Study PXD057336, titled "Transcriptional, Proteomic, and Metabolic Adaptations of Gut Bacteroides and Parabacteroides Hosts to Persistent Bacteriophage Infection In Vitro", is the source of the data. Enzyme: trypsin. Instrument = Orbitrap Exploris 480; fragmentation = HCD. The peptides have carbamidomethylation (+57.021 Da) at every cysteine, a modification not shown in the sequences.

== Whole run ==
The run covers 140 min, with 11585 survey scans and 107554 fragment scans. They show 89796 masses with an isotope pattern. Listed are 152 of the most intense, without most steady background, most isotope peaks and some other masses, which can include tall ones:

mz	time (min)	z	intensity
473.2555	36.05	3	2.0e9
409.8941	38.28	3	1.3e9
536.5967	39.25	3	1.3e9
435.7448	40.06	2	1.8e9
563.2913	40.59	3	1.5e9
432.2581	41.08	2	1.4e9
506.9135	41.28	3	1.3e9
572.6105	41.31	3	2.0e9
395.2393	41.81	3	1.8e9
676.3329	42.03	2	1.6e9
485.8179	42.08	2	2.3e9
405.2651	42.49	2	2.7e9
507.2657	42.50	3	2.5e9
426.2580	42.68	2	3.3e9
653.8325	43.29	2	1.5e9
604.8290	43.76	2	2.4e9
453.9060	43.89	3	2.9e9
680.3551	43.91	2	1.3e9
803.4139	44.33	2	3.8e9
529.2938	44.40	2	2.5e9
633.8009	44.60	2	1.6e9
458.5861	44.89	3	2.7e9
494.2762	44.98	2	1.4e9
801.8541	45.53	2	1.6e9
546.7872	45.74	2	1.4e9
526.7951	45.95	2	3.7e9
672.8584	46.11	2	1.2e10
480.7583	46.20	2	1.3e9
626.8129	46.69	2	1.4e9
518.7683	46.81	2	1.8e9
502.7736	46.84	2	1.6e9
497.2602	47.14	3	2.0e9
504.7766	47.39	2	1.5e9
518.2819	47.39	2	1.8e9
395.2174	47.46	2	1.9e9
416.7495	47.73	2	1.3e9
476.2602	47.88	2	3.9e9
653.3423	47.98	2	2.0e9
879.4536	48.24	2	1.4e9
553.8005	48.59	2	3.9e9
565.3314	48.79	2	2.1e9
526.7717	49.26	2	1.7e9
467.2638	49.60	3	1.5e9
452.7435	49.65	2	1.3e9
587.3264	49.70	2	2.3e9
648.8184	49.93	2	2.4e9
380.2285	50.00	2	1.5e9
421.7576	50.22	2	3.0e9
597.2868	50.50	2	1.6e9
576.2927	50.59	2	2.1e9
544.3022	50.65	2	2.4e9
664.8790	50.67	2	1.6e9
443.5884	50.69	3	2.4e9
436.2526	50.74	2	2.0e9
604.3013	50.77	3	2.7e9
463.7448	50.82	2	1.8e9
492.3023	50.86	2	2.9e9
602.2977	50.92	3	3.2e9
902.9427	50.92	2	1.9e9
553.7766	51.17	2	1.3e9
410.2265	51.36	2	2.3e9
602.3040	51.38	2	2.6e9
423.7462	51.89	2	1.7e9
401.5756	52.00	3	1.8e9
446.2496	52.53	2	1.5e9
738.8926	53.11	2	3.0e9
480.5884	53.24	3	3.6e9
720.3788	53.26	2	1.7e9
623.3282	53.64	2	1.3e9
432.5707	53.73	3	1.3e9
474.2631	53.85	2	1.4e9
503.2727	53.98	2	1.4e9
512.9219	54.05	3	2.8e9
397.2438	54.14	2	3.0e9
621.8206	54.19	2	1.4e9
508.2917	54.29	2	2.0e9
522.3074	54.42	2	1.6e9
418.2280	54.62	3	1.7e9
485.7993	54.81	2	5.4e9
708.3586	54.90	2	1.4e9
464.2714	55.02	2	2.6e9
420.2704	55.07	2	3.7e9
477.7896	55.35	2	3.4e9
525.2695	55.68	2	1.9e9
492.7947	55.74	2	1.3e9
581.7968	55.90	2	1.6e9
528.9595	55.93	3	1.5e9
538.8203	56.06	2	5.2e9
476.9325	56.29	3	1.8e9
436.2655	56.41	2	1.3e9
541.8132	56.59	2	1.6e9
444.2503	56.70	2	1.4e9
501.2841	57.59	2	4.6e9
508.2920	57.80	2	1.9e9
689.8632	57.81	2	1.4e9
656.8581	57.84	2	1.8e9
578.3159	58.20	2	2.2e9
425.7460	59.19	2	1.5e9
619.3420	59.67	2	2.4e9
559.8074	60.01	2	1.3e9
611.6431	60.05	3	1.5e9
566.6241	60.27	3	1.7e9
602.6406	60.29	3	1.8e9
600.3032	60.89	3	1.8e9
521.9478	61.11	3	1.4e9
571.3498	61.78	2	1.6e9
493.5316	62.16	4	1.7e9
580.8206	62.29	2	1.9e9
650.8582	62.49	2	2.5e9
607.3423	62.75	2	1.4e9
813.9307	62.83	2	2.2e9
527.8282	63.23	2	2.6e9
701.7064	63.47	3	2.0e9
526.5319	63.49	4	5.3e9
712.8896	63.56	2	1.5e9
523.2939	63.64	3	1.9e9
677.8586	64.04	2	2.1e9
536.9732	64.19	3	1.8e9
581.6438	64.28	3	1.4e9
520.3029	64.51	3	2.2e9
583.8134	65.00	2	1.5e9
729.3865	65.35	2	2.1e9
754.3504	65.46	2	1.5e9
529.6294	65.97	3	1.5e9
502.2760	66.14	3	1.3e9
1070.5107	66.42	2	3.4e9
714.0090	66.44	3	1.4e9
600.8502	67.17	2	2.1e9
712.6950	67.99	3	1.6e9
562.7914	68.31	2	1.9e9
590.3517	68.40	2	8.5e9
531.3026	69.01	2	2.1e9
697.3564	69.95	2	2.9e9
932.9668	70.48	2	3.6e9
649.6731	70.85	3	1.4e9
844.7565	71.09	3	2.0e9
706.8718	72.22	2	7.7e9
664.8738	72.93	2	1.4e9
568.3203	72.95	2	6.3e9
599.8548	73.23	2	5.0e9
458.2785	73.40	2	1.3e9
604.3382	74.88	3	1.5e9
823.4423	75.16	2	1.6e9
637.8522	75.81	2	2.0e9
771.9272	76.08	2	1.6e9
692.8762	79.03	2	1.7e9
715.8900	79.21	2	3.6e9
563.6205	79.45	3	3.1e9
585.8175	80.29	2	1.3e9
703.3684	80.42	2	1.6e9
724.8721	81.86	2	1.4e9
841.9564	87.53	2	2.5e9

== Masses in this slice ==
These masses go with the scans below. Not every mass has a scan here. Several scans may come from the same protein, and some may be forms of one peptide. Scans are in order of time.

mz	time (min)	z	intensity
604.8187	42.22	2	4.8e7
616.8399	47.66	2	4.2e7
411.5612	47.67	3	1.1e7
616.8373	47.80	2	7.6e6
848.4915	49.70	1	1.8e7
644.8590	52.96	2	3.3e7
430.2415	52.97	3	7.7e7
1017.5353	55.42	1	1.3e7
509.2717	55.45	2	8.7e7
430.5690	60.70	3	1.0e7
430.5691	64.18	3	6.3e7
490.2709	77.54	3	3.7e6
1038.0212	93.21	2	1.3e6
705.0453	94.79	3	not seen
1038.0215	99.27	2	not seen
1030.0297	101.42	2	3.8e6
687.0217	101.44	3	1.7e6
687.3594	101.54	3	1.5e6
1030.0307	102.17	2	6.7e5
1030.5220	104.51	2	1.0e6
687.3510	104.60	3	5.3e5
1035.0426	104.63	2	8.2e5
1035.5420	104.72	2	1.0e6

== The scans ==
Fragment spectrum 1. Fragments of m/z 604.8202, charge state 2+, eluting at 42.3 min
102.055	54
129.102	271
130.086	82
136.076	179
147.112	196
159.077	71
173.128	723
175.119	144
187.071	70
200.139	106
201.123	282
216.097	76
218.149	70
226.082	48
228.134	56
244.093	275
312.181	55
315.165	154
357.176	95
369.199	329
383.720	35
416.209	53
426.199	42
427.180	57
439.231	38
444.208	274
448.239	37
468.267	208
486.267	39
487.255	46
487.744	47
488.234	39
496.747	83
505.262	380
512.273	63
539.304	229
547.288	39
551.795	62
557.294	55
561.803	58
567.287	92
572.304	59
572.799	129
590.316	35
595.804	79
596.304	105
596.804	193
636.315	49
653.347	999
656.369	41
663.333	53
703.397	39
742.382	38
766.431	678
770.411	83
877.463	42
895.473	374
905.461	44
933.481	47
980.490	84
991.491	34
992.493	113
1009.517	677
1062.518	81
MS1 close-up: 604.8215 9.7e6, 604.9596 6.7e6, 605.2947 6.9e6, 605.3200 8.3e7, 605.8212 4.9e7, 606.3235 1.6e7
Candidate sequences: no peptide assigned
Part of the spectrum fits: SLNEINAVGHR [z=2] - y1 175.119, b2 201.123, y2 312.181, b3 315.165, y3 369.199, b4 444.208, y4 468.267, y5 539.304, b5 557.294, y6 653.347, y7 766.431, y8 895.473, y9 1009.517

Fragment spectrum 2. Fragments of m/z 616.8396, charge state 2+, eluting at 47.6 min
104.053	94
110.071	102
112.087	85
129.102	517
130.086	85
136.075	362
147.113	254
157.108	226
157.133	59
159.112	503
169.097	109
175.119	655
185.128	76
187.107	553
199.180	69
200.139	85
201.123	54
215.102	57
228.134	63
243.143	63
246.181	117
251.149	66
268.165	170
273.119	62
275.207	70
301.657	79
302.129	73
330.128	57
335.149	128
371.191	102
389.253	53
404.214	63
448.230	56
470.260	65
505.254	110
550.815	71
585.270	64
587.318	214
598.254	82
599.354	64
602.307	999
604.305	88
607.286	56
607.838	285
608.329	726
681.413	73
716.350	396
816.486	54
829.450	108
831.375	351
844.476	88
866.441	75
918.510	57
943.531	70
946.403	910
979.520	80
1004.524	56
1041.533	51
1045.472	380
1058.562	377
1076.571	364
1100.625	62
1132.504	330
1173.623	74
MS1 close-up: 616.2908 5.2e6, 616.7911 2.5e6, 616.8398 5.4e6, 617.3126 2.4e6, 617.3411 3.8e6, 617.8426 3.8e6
Candidate sequences:
1. RPISINYVDR | 99%
Source protein: Oxidoreductase NAD-binding domain protein (HMPREF2531_04907, A0A139KQJ1, Bacteroides intestinalis)
Peak assignments:
Imm-R-NH3	112.087
Imm-Y	136.075
y1-H2O	157.108
y1	175.119
y2-NH3	273.119
p-H2O++	607.838
p-NH3++	608.329
b6	681.413
b7	844.476
y7	866.441
b8	943.531
y8	979.520
b9-NH3	1041.533
b9	1058.562
y9	1076.571
Probably co-isolated: VSVDDNPGLCR [z=2] - b2 187.107, y2 335.149, y3 448.230, y4 505.254, y5 602.307, y6 716.350, y7 831.375, y8 946.403, y9 1045.472, y10 1132.504

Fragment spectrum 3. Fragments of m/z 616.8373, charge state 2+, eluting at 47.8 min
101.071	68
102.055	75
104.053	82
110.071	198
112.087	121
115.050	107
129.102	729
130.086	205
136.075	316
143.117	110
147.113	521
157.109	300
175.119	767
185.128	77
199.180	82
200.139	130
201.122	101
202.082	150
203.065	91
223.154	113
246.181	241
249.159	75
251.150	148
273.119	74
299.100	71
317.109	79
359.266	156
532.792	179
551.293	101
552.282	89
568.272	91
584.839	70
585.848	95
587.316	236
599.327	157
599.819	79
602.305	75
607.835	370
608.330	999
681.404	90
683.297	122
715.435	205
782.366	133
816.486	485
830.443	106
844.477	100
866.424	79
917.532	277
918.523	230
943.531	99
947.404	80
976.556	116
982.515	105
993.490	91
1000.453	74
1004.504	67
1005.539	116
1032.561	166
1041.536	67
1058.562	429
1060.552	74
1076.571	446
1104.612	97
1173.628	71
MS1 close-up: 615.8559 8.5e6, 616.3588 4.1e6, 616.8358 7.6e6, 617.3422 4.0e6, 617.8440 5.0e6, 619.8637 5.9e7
Same precursor as scan 2 and at about the same time. Shared peaks include scan 2's b6, b7, b8, b9, y1, y7 and y9.
Candidate sequences:
1. RPISINYVDR | 98%
Source protein: Oxidoreductase NAD-binding domain protein (HMPREF2531_04907, A0A139KQJ1, Bacteroides intestinalis)
Peak assignments:
Imm-R-NH3	112.087
Imm-Y	136.075
y1-H2O	157.109
y1	175.119
y2-NH3	273.119
y4	552.282
p-H2O++	607.835
p-NH3++	608.330
b6	681.404
b7	844.477
y7	866.424
b8	943.531
b9-NH3	1041.536
b9	1058.562
y9	1076.571

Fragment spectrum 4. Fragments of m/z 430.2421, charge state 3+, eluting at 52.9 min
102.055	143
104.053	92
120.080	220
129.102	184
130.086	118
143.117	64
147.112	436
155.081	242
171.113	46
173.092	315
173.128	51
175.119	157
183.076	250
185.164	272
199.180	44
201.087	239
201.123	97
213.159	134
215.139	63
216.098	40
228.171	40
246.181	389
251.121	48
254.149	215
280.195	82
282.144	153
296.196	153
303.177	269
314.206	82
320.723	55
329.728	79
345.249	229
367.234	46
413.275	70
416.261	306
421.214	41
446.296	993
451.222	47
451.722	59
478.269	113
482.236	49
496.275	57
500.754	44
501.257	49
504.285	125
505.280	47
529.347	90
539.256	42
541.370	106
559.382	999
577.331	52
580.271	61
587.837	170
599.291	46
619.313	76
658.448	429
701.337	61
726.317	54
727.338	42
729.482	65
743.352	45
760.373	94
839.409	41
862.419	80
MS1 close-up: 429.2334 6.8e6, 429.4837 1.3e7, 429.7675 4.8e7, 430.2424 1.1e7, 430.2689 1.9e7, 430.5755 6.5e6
Candidate sequences:
1. NGSRPTFLLGAR | 90%
Source protein: a variant or close relative of Oxidoreductase NAD-binding domain protein (HMPREF2531_04907, A0A139KQJ1, Bacteroides intestinalis)
Peak assignments:
Imm-F	120.080
y1	175.119
y3	303.177
y4	416.261
y5	529.347
y11++	587.837
b7-NH3	743.352
b7	760.373
Probably co-isolated: EAVLTVVK [z=2] - y1 147.112, b2 201.087, y2 246.181, y3 345.249, y4 446.296, y5 559.382, y6 658.448, y7 729.482

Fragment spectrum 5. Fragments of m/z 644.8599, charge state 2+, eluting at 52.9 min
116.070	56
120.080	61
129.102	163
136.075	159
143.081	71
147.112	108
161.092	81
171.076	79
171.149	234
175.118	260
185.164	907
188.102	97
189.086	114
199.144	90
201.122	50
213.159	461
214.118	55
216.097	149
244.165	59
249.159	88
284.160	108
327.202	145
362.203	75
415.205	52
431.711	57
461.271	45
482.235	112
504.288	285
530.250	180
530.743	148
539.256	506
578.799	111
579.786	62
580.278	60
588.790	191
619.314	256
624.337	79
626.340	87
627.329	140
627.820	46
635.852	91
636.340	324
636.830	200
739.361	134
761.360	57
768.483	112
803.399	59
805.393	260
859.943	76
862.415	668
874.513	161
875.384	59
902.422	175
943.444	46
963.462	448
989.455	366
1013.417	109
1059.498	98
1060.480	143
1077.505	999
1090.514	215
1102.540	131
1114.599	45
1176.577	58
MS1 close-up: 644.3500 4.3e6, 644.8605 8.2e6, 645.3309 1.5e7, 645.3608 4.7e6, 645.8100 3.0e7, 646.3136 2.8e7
Candidate sequences:
1. NGSRPTFLLGAR | 60%
Source protein: a variant or close relative of Oxidoreductase NAD-binding domain protein (HMPREF2531_04907, A0A139KQJ1, Bacteroides intestinalis), if the peptide is right
Peak assignments:
Imm-F	120.080
y1	175.118
b4	415.205
p-H2O++	635.852
p-NH3++	636.340
y8	874.513
b11	1114.599
Probably co-isolated: STLSYDYVNTK [z=2] - y1 147.112, b2 189.086, y3 362.203, y4 461.271, y5 624.337, y6 739.361, y7 902.422, y8 989.455, y9 1102.540

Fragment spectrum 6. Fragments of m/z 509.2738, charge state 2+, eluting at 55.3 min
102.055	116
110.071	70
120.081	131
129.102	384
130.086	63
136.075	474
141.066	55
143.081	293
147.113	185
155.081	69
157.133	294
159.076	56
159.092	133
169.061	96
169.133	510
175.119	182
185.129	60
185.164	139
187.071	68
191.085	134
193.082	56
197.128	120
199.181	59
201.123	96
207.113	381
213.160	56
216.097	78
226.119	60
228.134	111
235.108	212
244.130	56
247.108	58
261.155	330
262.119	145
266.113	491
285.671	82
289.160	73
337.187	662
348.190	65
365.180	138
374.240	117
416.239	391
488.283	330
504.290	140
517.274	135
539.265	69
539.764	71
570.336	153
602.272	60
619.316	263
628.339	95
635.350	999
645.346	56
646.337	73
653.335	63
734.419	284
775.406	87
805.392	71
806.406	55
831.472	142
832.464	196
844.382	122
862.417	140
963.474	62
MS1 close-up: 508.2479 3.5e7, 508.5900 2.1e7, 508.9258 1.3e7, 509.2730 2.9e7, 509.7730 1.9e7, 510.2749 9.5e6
Candidate sequences:
1. EGPVFNINK | 99%
Source protein: Oxidoreductase NAD-binding domain protein (HMPREF2531_04907, A0A139KQJ1, Bacteroides intestinalis)
Peak assignments:
a1	102.055
Imm-F	120.081
y1-H2O	129.102
y1-NH3	130.086
y1	147.113
a2	159.076
b2-H2O	169.061
b2	187.071
y2-NH3	244.130
y2	261.155
b3-H2O	266.113
b4-H2O	365.180
y3	374.240
y7++	416.239
y4	488.283
y5	635.350
y6	734.419
y7	831.472

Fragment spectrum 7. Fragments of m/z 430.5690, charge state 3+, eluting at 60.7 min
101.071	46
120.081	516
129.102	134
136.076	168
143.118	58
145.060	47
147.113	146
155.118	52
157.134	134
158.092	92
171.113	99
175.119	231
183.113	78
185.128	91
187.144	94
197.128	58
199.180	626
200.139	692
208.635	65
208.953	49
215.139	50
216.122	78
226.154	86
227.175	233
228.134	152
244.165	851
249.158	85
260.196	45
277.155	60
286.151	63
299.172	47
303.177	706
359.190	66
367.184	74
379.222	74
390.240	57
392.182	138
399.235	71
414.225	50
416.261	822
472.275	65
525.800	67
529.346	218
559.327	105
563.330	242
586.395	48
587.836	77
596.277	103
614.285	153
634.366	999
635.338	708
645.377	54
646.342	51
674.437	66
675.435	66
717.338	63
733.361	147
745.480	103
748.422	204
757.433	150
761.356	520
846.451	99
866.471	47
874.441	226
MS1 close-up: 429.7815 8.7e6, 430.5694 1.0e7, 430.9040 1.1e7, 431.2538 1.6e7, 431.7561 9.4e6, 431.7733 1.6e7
Relative to scan 4, this peptide measures about 0.98 Da heavier. The peaks in common include that scan's y1, y3, y4, y5 and y11++. Moved by the same mass: that scan's b7 to 761.356.
Candidate sequences:
1. N[Deamidated]GSRPTFLLGAR | 99%
Source protein: a variant or close relative of Oxidoreductase NAD-binding domain protein (HMPREF2531_04907, A0A139KQJ1, Bacteroides intestinalis)
Peak assignments:
Imm-F	120.081
a2	145.060
y1-NH3	158.092
y1	175.119
y4++	208.635
y3-NH3	286.151
y3	303.177
y4-NH3	399.235
y4	416.261
y5	529.346
y10++	559.327
y11++	587.836
b6-H2O	596.277
b6	614.285
a7	733.361
b7	761.356
a8	846.451
b8	874.441

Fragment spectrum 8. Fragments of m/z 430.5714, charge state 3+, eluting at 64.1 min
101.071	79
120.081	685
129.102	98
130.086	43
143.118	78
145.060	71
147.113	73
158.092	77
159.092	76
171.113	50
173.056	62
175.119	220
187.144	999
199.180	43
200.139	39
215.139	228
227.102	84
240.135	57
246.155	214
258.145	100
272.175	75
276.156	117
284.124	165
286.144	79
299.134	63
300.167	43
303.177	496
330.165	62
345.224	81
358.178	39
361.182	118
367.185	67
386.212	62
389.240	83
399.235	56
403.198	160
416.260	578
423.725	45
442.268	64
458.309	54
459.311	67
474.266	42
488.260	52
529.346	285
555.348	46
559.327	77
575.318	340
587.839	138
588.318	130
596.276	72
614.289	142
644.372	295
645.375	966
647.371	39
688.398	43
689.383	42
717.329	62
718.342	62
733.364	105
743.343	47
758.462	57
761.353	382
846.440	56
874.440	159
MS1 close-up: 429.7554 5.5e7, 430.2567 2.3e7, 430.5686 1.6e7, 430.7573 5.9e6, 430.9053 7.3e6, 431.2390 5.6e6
Same precursor as scan 7, but 3 min later. Shared peaks include that scan's b7, b8, y1, y3, y4, y5, y10++ and y11++.
Candidate sequences:
1. N[Deamidated]GSRPTFLLGAR | 99%
Source protein: a variant or close relative of Oxidoreductase NAD-binding domain protein (HMPREF2531_04907, A0A139KQJ1, Bacteroides intestinalis)
Peak assignments:
Imm-F	120.081
internal LG-CO	143.118
a2	145.060
y1-NH3	158.092
internal LG	171.113
b2	173.056
y1	175.119
y2	246.155
b6-NH3++	299.134
y3	303.177
y4-NH3	399.235
y4	416.260
y5	529.346
y10++	559.327
y11++	587.839
b6-H2O	596.276
b6	614.289
a7	733.364
b7-H2O	743.343
b7	761.353
a8	846.440
b8	874.440

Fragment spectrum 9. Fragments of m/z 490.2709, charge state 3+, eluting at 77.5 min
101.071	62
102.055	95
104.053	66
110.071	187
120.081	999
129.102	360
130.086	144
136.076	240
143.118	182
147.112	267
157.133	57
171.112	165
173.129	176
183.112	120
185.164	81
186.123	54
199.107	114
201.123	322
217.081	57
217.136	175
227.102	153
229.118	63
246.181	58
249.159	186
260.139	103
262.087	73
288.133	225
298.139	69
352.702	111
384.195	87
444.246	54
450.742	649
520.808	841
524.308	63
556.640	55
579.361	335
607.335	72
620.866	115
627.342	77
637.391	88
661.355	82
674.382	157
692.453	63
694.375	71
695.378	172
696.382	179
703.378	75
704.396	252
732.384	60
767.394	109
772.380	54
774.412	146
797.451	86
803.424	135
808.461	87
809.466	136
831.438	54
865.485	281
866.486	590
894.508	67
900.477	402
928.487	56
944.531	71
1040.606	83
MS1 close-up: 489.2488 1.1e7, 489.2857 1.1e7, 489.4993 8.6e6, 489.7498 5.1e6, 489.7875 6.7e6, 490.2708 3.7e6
Candidate sequences: not identified
Part of the spectrum fits: FGGKLEAAIGIPEEELRK [z=4] - y1 147.112, y5 674.382, b7 703.378, b8 774.412, y6 803.424, y7 900.477

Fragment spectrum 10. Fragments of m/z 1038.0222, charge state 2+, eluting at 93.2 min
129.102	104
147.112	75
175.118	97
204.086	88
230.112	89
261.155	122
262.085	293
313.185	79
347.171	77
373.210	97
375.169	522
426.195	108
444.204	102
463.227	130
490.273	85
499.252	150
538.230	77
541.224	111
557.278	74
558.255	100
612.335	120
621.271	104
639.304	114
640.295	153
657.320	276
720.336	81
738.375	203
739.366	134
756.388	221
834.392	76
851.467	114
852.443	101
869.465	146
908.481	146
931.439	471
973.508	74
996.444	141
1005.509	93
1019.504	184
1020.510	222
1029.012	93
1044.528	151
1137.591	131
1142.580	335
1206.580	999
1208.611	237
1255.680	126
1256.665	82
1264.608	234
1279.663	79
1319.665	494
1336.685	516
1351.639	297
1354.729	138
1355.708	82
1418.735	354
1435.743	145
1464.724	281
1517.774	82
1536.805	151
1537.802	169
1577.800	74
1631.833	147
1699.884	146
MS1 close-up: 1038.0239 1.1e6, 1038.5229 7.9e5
Candidate sequences:
1. AGDTVNVVLPLGNGFTM[Oxidation]PEK | 90%
Source protein: Oxidoreductase NAD-binding domain protein (HMPREF2531_04907, A0A139KQJ1, Bacteroides intestinalis)
Peak assignments:
y1-H2O	129.102
y1	147.112
internal VNV	313.185
y3	373.210
b5-H2O	426.195
b5	444.204
b6-NH3	541.224
b6	558.255
b7-H2O	639.304
b7-NH3	640.295
b7	657.320
b8-H2O	738.375
b8-NH3	739.366
b8	756.388
b9-H2O	851.467
b9-NH3	852.443
b9	869.465
y9	996.444
p-H2O++	1029.012
y11-CH4SO	1142.580
y11	1206.580
y12	1319.665
y13-CH4SO	1354.729
y13	1418.735
b16-H2O	1537.802
y15	1631.833

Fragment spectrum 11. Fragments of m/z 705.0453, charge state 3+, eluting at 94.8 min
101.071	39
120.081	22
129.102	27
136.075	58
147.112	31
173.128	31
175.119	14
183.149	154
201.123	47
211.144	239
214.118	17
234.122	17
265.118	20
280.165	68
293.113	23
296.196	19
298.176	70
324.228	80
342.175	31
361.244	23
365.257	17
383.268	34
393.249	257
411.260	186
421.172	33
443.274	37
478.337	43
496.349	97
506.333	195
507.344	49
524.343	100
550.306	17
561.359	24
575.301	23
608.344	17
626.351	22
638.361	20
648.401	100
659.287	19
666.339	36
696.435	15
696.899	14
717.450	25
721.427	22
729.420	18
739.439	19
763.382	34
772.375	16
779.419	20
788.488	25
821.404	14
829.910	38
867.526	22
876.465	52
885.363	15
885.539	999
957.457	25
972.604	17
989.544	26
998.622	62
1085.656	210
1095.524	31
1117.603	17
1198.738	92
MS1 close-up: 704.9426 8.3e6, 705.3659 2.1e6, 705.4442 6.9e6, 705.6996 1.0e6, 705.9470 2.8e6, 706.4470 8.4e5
Candidate sequences: unknown
Part of the spectrum fits: LPISIPAGVTVTLK [z=2] - y1 147.112, b2 211.144, b3 324.228, y3 361.244, b4 411.260, b5 524.343, y5 561.359, y7 717.450, y8 788.488, y9 885.539, y10 998.622, y11 1085.656, y12 1198.738

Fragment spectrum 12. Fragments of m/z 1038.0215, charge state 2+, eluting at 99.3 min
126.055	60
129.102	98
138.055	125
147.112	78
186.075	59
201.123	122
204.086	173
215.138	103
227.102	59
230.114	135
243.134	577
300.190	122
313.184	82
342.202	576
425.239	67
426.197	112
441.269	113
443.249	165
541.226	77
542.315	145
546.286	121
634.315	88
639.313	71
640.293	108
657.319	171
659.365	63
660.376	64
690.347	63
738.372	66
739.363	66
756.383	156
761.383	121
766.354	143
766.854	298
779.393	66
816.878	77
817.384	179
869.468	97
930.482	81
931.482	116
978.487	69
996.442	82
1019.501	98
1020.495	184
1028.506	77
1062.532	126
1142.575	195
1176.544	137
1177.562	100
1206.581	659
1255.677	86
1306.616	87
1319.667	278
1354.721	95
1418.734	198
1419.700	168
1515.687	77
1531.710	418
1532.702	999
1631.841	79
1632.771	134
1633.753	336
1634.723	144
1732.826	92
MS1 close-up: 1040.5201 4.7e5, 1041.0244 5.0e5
Same precursor as scan 10, but 6 min later. The peaks in common include scan 10's b8, b9, y1, y9, y11, y12, y13 and y15.
Candidate sequences:
1. AGDTVNVVLPLGNGFTM[Oxidation]PEK | 90%
Source protein: Oxidoreductase NAD-binding domain protein (HMPREF2531_04907, A0A139KQJ1, Bacteroides intestinalis)
Peak assignments:
y1-H2O	129.102
y1	147.112
internal VNV	313.184
b5-H2O	426.197
b6-NH3	541.226
b7-H2O	639.313
b7-NH3	640.293
b7	657.319
b8-H2O	738.372
b8-NH3	739.363
b8	756.383
y7-CH4SO	761.383
b9	869.468
y9	996.442
y11-CH4SO	1142.575
y11	1206.581
y12	1319.667
y13	1418.734
y15	1631.841

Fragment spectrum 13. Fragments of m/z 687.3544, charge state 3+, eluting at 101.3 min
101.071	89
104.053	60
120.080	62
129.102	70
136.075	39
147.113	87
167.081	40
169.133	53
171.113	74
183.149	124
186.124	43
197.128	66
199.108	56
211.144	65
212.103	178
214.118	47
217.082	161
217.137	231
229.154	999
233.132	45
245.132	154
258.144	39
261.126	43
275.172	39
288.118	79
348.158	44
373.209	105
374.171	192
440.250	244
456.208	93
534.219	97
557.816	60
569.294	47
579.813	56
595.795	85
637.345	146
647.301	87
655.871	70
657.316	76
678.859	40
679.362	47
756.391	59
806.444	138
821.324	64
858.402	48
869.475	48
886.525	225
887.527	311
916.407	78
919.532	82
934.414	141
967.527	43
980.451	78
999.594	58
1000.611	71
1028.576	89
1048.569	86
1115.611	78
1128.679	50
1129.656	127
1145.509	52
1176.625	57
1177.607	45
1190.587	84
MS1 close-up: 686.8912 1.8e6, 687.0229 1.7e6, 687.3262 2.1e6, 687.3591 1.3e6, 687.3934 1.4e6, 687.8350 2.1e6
Candidate sequences:
1. AGDTVNVVLPLGNGFTMPEK with an M+1 precursor | 80%
Source protein: Oxidoreductase NAD-binding domain protein (HMPREF2531_04907, A0A139KQJ1, Bacteroides intestinalis), if the peptide is right
Peak assignments:
a2	101.071
Imm-M	104.053
Imm-F	120.080
y1-H2O	129.102
y1	147.113
y2-H2O	258.144
y3	373.209
y11++	595.795
b7	657.316
b8	756.391
b9	869.475
y9	980.451
y11	1190.587

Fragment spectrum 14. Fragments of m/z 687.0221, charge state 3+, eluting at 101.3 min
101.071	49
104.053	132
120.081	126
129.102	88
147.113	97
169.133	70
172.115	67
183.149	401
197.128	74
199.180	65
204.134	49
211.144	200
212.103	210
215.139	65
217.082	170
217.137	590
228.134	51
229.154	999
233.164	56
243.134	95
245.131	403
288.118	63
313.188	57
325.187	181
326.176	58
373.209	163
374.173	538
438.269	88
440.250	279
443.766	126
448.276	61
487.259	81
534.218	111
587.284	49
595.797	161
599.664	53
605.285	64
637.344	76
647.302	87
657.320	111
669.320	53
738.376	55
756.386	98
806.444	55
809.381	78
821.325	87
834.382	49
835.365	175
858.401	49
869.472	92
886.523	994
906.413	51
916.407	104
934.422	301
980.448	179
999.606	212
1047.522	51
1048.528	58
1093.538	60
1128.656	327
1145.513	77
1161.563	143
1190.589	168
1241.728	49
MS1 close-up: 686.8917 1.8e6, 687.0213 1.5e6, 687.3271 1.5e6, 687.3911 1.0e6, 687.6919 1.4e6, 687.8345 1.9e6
Against scan 12, the neutral mass is about 15.98 Da lighter. Shared peaks include that scan's b7, b8, b9 and y1. Moved by the same mass: that scan's y9 to 980.448, y11 to 1190.589.
Candidate sequences:
1. AGDTVNVVLPLGNGFTMPEK | 90%
Source protein: Oxidoreductase NAD-binding domain protein (HMPREF2531_04907, A0A139KQJ1, Bacteroides intestinalis)
Peak assignments:
a2	101.071
Imm-M	104.053
Imm-F	120.081
y1-H2O	129.102
y1	147.113
y3	373.209
y5-H2O	587.284
y11++	595.797
b7	657.320
b8-H2O	738.376
b8	756.386
y7	809.381
b9	869.472
y8-NH3	906.413
y9	980.448
y10	1093.538
y11	1190.589
Probably co-isolated: MLELPEVLTLSK [z=2] - b2 245.131, b3 374.173, y4 448.276, b4 487.259, y8 886.523, y9 999.606, y10 1128.656, y11 1241.728

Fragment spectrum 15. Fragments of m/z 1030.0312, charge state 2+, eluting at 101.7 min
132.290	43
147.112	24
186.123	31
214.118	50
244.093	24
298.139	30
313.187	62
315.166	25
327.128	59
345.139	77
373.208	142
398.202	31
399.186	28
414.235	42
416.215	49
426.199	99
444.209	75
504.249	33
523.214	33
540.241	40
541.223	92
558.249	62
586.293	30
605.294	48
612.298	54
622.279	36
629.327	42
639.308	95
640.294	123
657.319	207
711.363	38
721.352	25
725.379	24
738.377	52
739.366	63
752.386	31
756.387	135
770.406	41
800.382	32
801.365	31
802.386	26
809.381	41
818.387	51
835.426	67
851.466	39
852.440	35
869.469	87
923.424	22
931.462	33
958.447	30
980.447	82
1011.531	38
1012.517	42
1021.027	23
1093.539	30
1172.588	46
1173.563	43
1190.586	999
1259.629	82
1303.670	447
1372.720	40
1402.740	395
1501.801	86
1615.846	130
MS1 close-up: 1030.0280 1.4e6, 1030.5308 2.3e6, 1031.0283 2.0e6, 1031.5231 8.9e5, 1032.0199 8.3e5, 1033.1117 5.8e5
The same neutral mass as scan 14, at another charge and at about the same time. Recurring here: scan 14's b8, b9, y1, y3, y7, y9, y10 and y11.
Candidate sequences:
1. AGDTVNVVLPLGNGFTMPEK | 99%
Source protein: Oxidoreductase NAD-binding domain protein (HMPREF2531_04907, A0A139KQJ1, Bacteroides intestinalis)
Peak assignments:
y1	147.112
internal VN-CO	186.123
internal VN	214.118
b3	244.093
internal VNV	313.187
internal TVN	315.166
b4-H2O	327.128
b4	345.139
y3	373.208
internal TVNV	414.235
a5	416.215
b5-H2O	426.199
b5	444.209
y4	504.249
b6-H2O	540.241
b6-NH3	541.223
b6	558.249
internal PLGNGF	586.293
y5	605.294
a7	629.327
b7-H2O	639.308
b7-NH3	640.294
b7	657.319
b8-H2O	738.377
b8-NH3	739.366
b8	756.387
y7	809.381
b9-H2O	851.466
b9-NH3	852.440
b9	869.469
y8	923.424
y9	980.447
p-H2O++	1021.027
y10	1093.539
y11-H2O	1172.588
y11-NH3	1173.563
y11	1190.586
y12	1303.670
y13	1402.740
y14	1501.801
y15	1615.846

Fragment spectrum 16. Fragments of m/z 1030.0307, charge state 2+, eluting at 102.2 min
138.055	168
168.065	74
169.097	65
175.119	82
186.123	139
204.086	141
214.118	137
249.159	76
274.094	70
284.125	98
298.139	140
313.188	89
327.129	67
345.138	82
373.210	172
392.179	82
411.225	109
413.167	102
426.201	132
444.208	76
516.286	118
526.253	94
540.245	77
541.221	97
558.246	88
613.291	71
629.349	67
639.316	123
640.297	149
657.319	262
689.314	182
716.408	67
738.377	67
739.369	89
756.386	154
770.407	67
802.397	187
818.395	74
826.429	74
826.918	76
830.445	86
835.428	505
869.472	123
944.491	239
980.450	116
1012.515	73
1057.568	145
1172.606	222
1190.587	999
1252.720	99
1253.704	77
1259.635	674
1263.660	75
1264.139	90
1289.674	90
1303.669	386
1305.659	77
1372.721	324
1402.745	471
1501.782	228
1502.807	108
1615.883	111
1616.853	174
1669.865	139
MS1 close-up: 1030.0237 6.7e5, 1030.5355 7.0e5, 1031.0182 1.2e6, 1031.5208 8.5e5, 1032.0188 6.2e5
Same precursor as scan 15 and at about the same time. Shared peaks include that scan's b7, b8, b9, y3, y9, y11, y12 and y13.
Candidate sequences:
1. AGDTVNVVLPLGNGFTMPEK | 90%
Source protein: Oxidoreductase NAD-binding domain protein (HMPREF2531_04907, A0A139KQJ1, Bacteroides intestinalis)
Peak assignments:
internal VN-CO	186.123
internal VN	214.118
internal VNV	313.188
b4-H2O	327.129
b4	345.138
y3	373.210
b5-H2O	426.201
b5	444.208
b6-H2O	540.245
b6-NH3	541.221
b6	558.246
b7-H2O	639.316
b7-NH3	640.297
b7	657.319
b8-H2O	738.377
b8-NH3	739.369
b8	756.386
b9	869.472
y9	980.450
y11	1190.587
b14-H2O	1289.674
y12	1303.669
y13	1402.745
Probably co-isolated: LYDPAEISDLNNSINNLR [z=2] - y1 175.119, b3 392.179, y4 516.286, b6 689.314, y6 716.408, b7 802.397, y7 830.445, y8 944.491, y9 1057.568, y10 1172.606, y11 1259.635, y12 1372.721

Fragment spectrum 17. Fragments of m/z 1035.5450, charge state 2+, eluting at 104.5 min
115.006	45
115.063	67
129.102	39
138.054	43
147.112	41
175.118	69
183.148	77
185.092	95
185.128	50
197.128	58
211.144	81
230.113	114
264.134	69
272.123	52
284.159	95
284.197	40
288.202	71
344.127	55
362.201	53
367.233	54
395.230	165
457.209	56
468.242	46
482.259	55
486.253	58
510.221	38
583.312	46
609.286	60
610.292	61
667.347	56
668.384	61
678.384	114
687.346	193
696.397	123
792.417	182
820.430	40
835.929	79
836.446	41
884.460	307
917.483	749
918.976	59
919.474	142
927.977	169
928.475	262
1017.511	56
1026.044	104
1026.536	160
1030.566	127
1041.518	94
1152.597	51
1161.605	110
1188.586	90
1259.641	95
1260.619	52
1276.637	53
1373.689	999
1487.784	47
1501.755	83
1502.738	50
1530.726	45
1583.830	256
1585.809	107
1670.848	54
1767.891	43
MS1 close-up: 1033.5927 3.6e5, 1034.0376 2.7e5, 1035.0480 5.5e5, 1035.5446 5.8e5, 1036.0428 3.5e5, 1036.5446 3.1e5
Candidate sequences:
1. LTSPSPLPDMLPGQFAEIR with an M+1 precursor | 99%
Source protein: Oxidoreductase NAD-binding domain protein (HMPREF2531_04907, A0A139KQJ1, Bacteroides intestinalis)
Peak assignments:
y1	175.118
internal PL-CO	183.148
internal SP	185.092
b2-H2O	197.128
internal PL	211.144
internal SPS	272.123
b3-H2O	284.159
y2	288.202
internal PDM	344.127
internal PSPL	395.230
internal LPDM	457.209
b5-H2O	468.242
b5	486.253
b6	583.312
internal PLPDML	667.347
b7-H2O	678.384
y12++	687.346
b7	696.397
y14++	792.417
y7	820.430
y15++	835.929
y16++	884.460
y8	917.483
y17-H2O++	918.976
y17-NH3++	919.474
y17++	927.977
y17++ isotope	928.475
p-H2O++	1026.044
p-NH3++	1026.536
y9	1030.566
b11	1152.597
y10	1161.605
y11	1276.637
y12	1373.689
y14	1583.830
y15	1670.848
y16	1767.891

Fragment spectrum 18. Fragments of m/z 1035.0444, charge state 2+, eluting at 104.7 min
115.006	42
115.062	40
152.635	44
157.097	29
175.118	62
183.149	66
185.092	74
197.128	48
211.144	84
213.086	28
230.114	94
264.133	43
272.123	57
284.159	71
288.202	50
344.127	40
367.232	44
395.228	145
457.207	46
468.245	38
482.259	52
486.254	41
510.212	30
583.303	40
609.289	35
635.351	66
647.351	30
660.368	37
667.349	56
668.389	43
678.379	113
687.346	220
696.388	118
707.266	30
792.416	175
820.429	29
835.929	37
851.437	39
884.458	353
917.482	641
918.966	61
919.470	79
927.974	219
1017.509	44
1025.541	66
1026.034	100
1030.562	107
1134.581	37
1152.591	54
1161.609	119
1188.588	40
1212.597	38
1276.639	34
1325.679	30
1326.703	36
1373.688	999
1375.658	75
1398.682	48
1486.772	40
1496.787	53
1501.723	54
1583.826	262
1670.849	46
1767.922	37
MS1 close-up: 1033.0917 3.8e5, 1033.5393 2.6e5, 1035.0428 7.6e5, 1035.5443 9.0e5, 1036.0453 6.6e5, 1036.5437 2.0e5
Candidate sequences:
1. LTSPSPLPDMLPGQFAEIR | 99%
Source protein: Oxidoreductase NAD-binding domain protein (HMPREF2531_04907, A0A139KQJ1, Bacteroides intestinalis)
Peak assignments:
internal SP-CO	157.097
y1	175.118
internal PL-CO	183.149
internal SP	185.092
b2-H2O	197.128
internal PL	211.144
internal PD	213.086
internal SPS	272.123
b3-H2O	284.159
y2	288.202
internal PDM	344.127
internal PSPL	395.228
internal LPDM	457.207
b5-H2O	468.245
b5	486.254
b6	583.303
y5	635.351
internal PLPDML	667.349
b7-H2O	678.379
y12++	687.346
b7	696.388
y14++	792.416
y7	820.429
y15++	835.929
y16++	884.458
y8	917.482
y17-H2O++	918.966
y17-NH3++	919.470
y17++	927.974
p-H2O++	1026.034
y9	1030.562
b11-H2O	1134.581
b11	1152.591
y10	1161.609
y11	1276.639
y12	1373.688
y13	1486.772
y14	1583.826
y15	1670.849
y16	1767.922

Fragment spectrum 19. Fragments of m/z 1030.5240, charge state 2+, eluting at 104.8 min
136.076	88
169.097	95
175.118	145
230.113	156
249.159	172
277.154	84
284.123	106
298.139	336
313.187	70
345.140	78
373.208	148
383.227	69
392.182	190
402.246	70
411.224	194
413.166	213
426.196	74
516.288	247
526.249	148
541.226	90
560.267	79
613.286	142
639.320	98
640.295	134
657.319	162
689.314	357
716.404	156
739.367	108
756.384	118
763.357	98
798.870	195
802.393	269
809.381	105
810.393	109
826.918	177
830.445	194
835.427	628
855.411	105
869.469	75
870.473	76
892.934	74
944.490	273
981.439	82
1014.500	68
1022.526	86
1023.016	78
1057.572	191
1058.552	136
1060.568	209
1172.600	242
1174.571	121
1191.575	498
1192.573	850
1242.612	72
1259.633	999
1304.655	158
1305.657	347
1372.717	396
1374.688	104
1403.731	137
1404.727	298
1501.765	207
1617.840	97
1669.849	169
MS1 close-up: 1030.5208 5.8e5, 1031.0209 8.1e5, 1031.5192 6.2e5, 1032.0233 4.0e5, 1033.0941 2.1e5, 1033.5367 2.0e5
Relative to scan 15, the neutral mass is about 0.99 Da heavier. Recurring here: that scan's b4, b7, b8, b9, y3 and y7. Moved by the same mass: scan 15's y9 to 981.439, y11 to 1191.575, y12 to 1304.655, y13 to 1403.731.
Candidate sequences:
1. AGDTVNVVLPLGN[Deamidated]GFTMPEK | 85%
Source protein: Oxidoreductase NAD-binding domain protein (HMPREF2531_04907, A0A139KQJ1, Bacteroides intestinalis)
Peak assignments:
b4	345.140
y3	373.208
b5-H2O	426.196
b6-NH3	541.226
b7-H2O	639.320
b7-NH3	640.295
b7	657.319
b8-NH3	739.367
b8	756.384
y7	809.381
b9	869.469
b9 isotope	870.473
y9	981.439
y11	1191.575
y12	1304.655
y13	1403.731
b17-H2O	1669.849

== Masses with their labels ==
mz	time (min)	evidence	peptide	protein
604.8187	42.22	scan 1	no label	-
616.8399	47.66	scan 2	RPISINYVDR	Oxidoreductase NAD-binding domain protein (A0A139KQJ1)
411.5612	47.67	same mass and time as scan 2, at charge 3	RPISINYVDR	Oxidoreductase NAD-binding domain protein (A0A139KQJ1)
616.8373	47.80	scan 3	RPISINYVDR	Oxidoreductase NAD-binding domain protein (A0A139KQJ1)
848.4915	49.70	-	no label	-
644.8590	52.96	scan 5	NGSRPTFLLGAR (uncertain)	a variant or close relative of Oxidoreductase NAD-binding domain protein (A0A139KQJ1), if the peptide is right
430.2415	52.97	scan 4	NGSRPTFLLGAR	a variant or close relative of Oxidoreductase NAD-binding domain protein (A0A139KQJ1)
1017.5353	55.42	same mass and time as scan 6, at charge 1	EGPVFNINK	Oxidoreductase NAD-binding domain protein (A0A139KQJ1)
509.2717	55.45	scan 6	EGPVFNINK	Oxidoreductase NAD-binding domain protein (A0A139KQJ1)
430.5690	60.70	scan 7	N[Deamidated]GSRPTFLLGAR	a variant or close relative of Oxidoreductase NAD-binding domain protein (A0A139KQJ1)
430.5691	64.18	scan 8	N[Deamidated]GSRPTFLLGAR	a variant or close relative of Oxidoreductase NAD-binding domain protein (A0A139KQJ1)
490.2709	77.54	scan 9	no label	-
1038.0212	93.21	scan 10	AGDTVNVVLPLGNGFTM[Oxidation]PEK	Oxidoreductase NAD-binding domain protein (A0A139KQJ1)
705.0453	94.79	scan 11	no label	-
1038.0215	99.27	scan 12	AGDTVNVVLPLGNGFTM[Oxidation]PEK	Oxidoreductase NAD-binding domain protein (A0A139KQJ1)
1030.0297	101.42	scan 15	AGDTVNVVLPLGNGFTMPEK	Oxidoreductase NAD-binding domain protein (A0A139KQJ1)
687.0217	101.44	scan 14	AGDTVNVVLPLGNGFTMPEK	Oxidoreductase NAD-binding domain protein (A0A139KQJ1)
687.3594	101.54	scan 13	AGDTVNVVLPLGNGFTMPEK with an M+1 precursor (uncertain)	Oxidoreductase NAD-binding domain protein (A0A139KQJ1), if the peptide is right
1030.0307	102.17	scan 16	AGDTVNVVLPLGNGFTMPEK	Oxidoreductase NAD-binding domain protein (A0A139KQJ1)
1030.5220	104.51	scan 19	AGDTVNVVLPLGN[Deamidated]GFTMPEK	Oxidoreductase NAD-binding domain protein (A0A139KQJ1)
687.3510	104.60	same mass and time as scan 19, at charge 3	AGDTVNVVLPLGN[Deamidated]GFTMPEK	Oxidoreductase NAD-binding domain protein (A0A139KQJ1)
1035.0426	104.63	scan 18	LTSPSPLPDMLPGQFAEIR	Oxidoreductase NAD-binding domain protein (A0A139KQJ1)
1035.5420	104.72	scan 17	LTSPSPLPDMLPGQFAEIR with an M+1 precursor	Oxidoreductase NAD-binding domain protein (A0A139KQJ1)

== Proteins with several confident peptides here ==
- Scans 2, 3, 4, 6, 7, 8, 10, 12, 14, 15, 16, 17, 18 and 19: 5 peptides of Oxidoreductase NAD-binding domain protein (HMPREF2531_04907, A0A139KQJ1, Bacteroides intestinalis) or of its close relatives. Scans 5 and 13 may belong here too.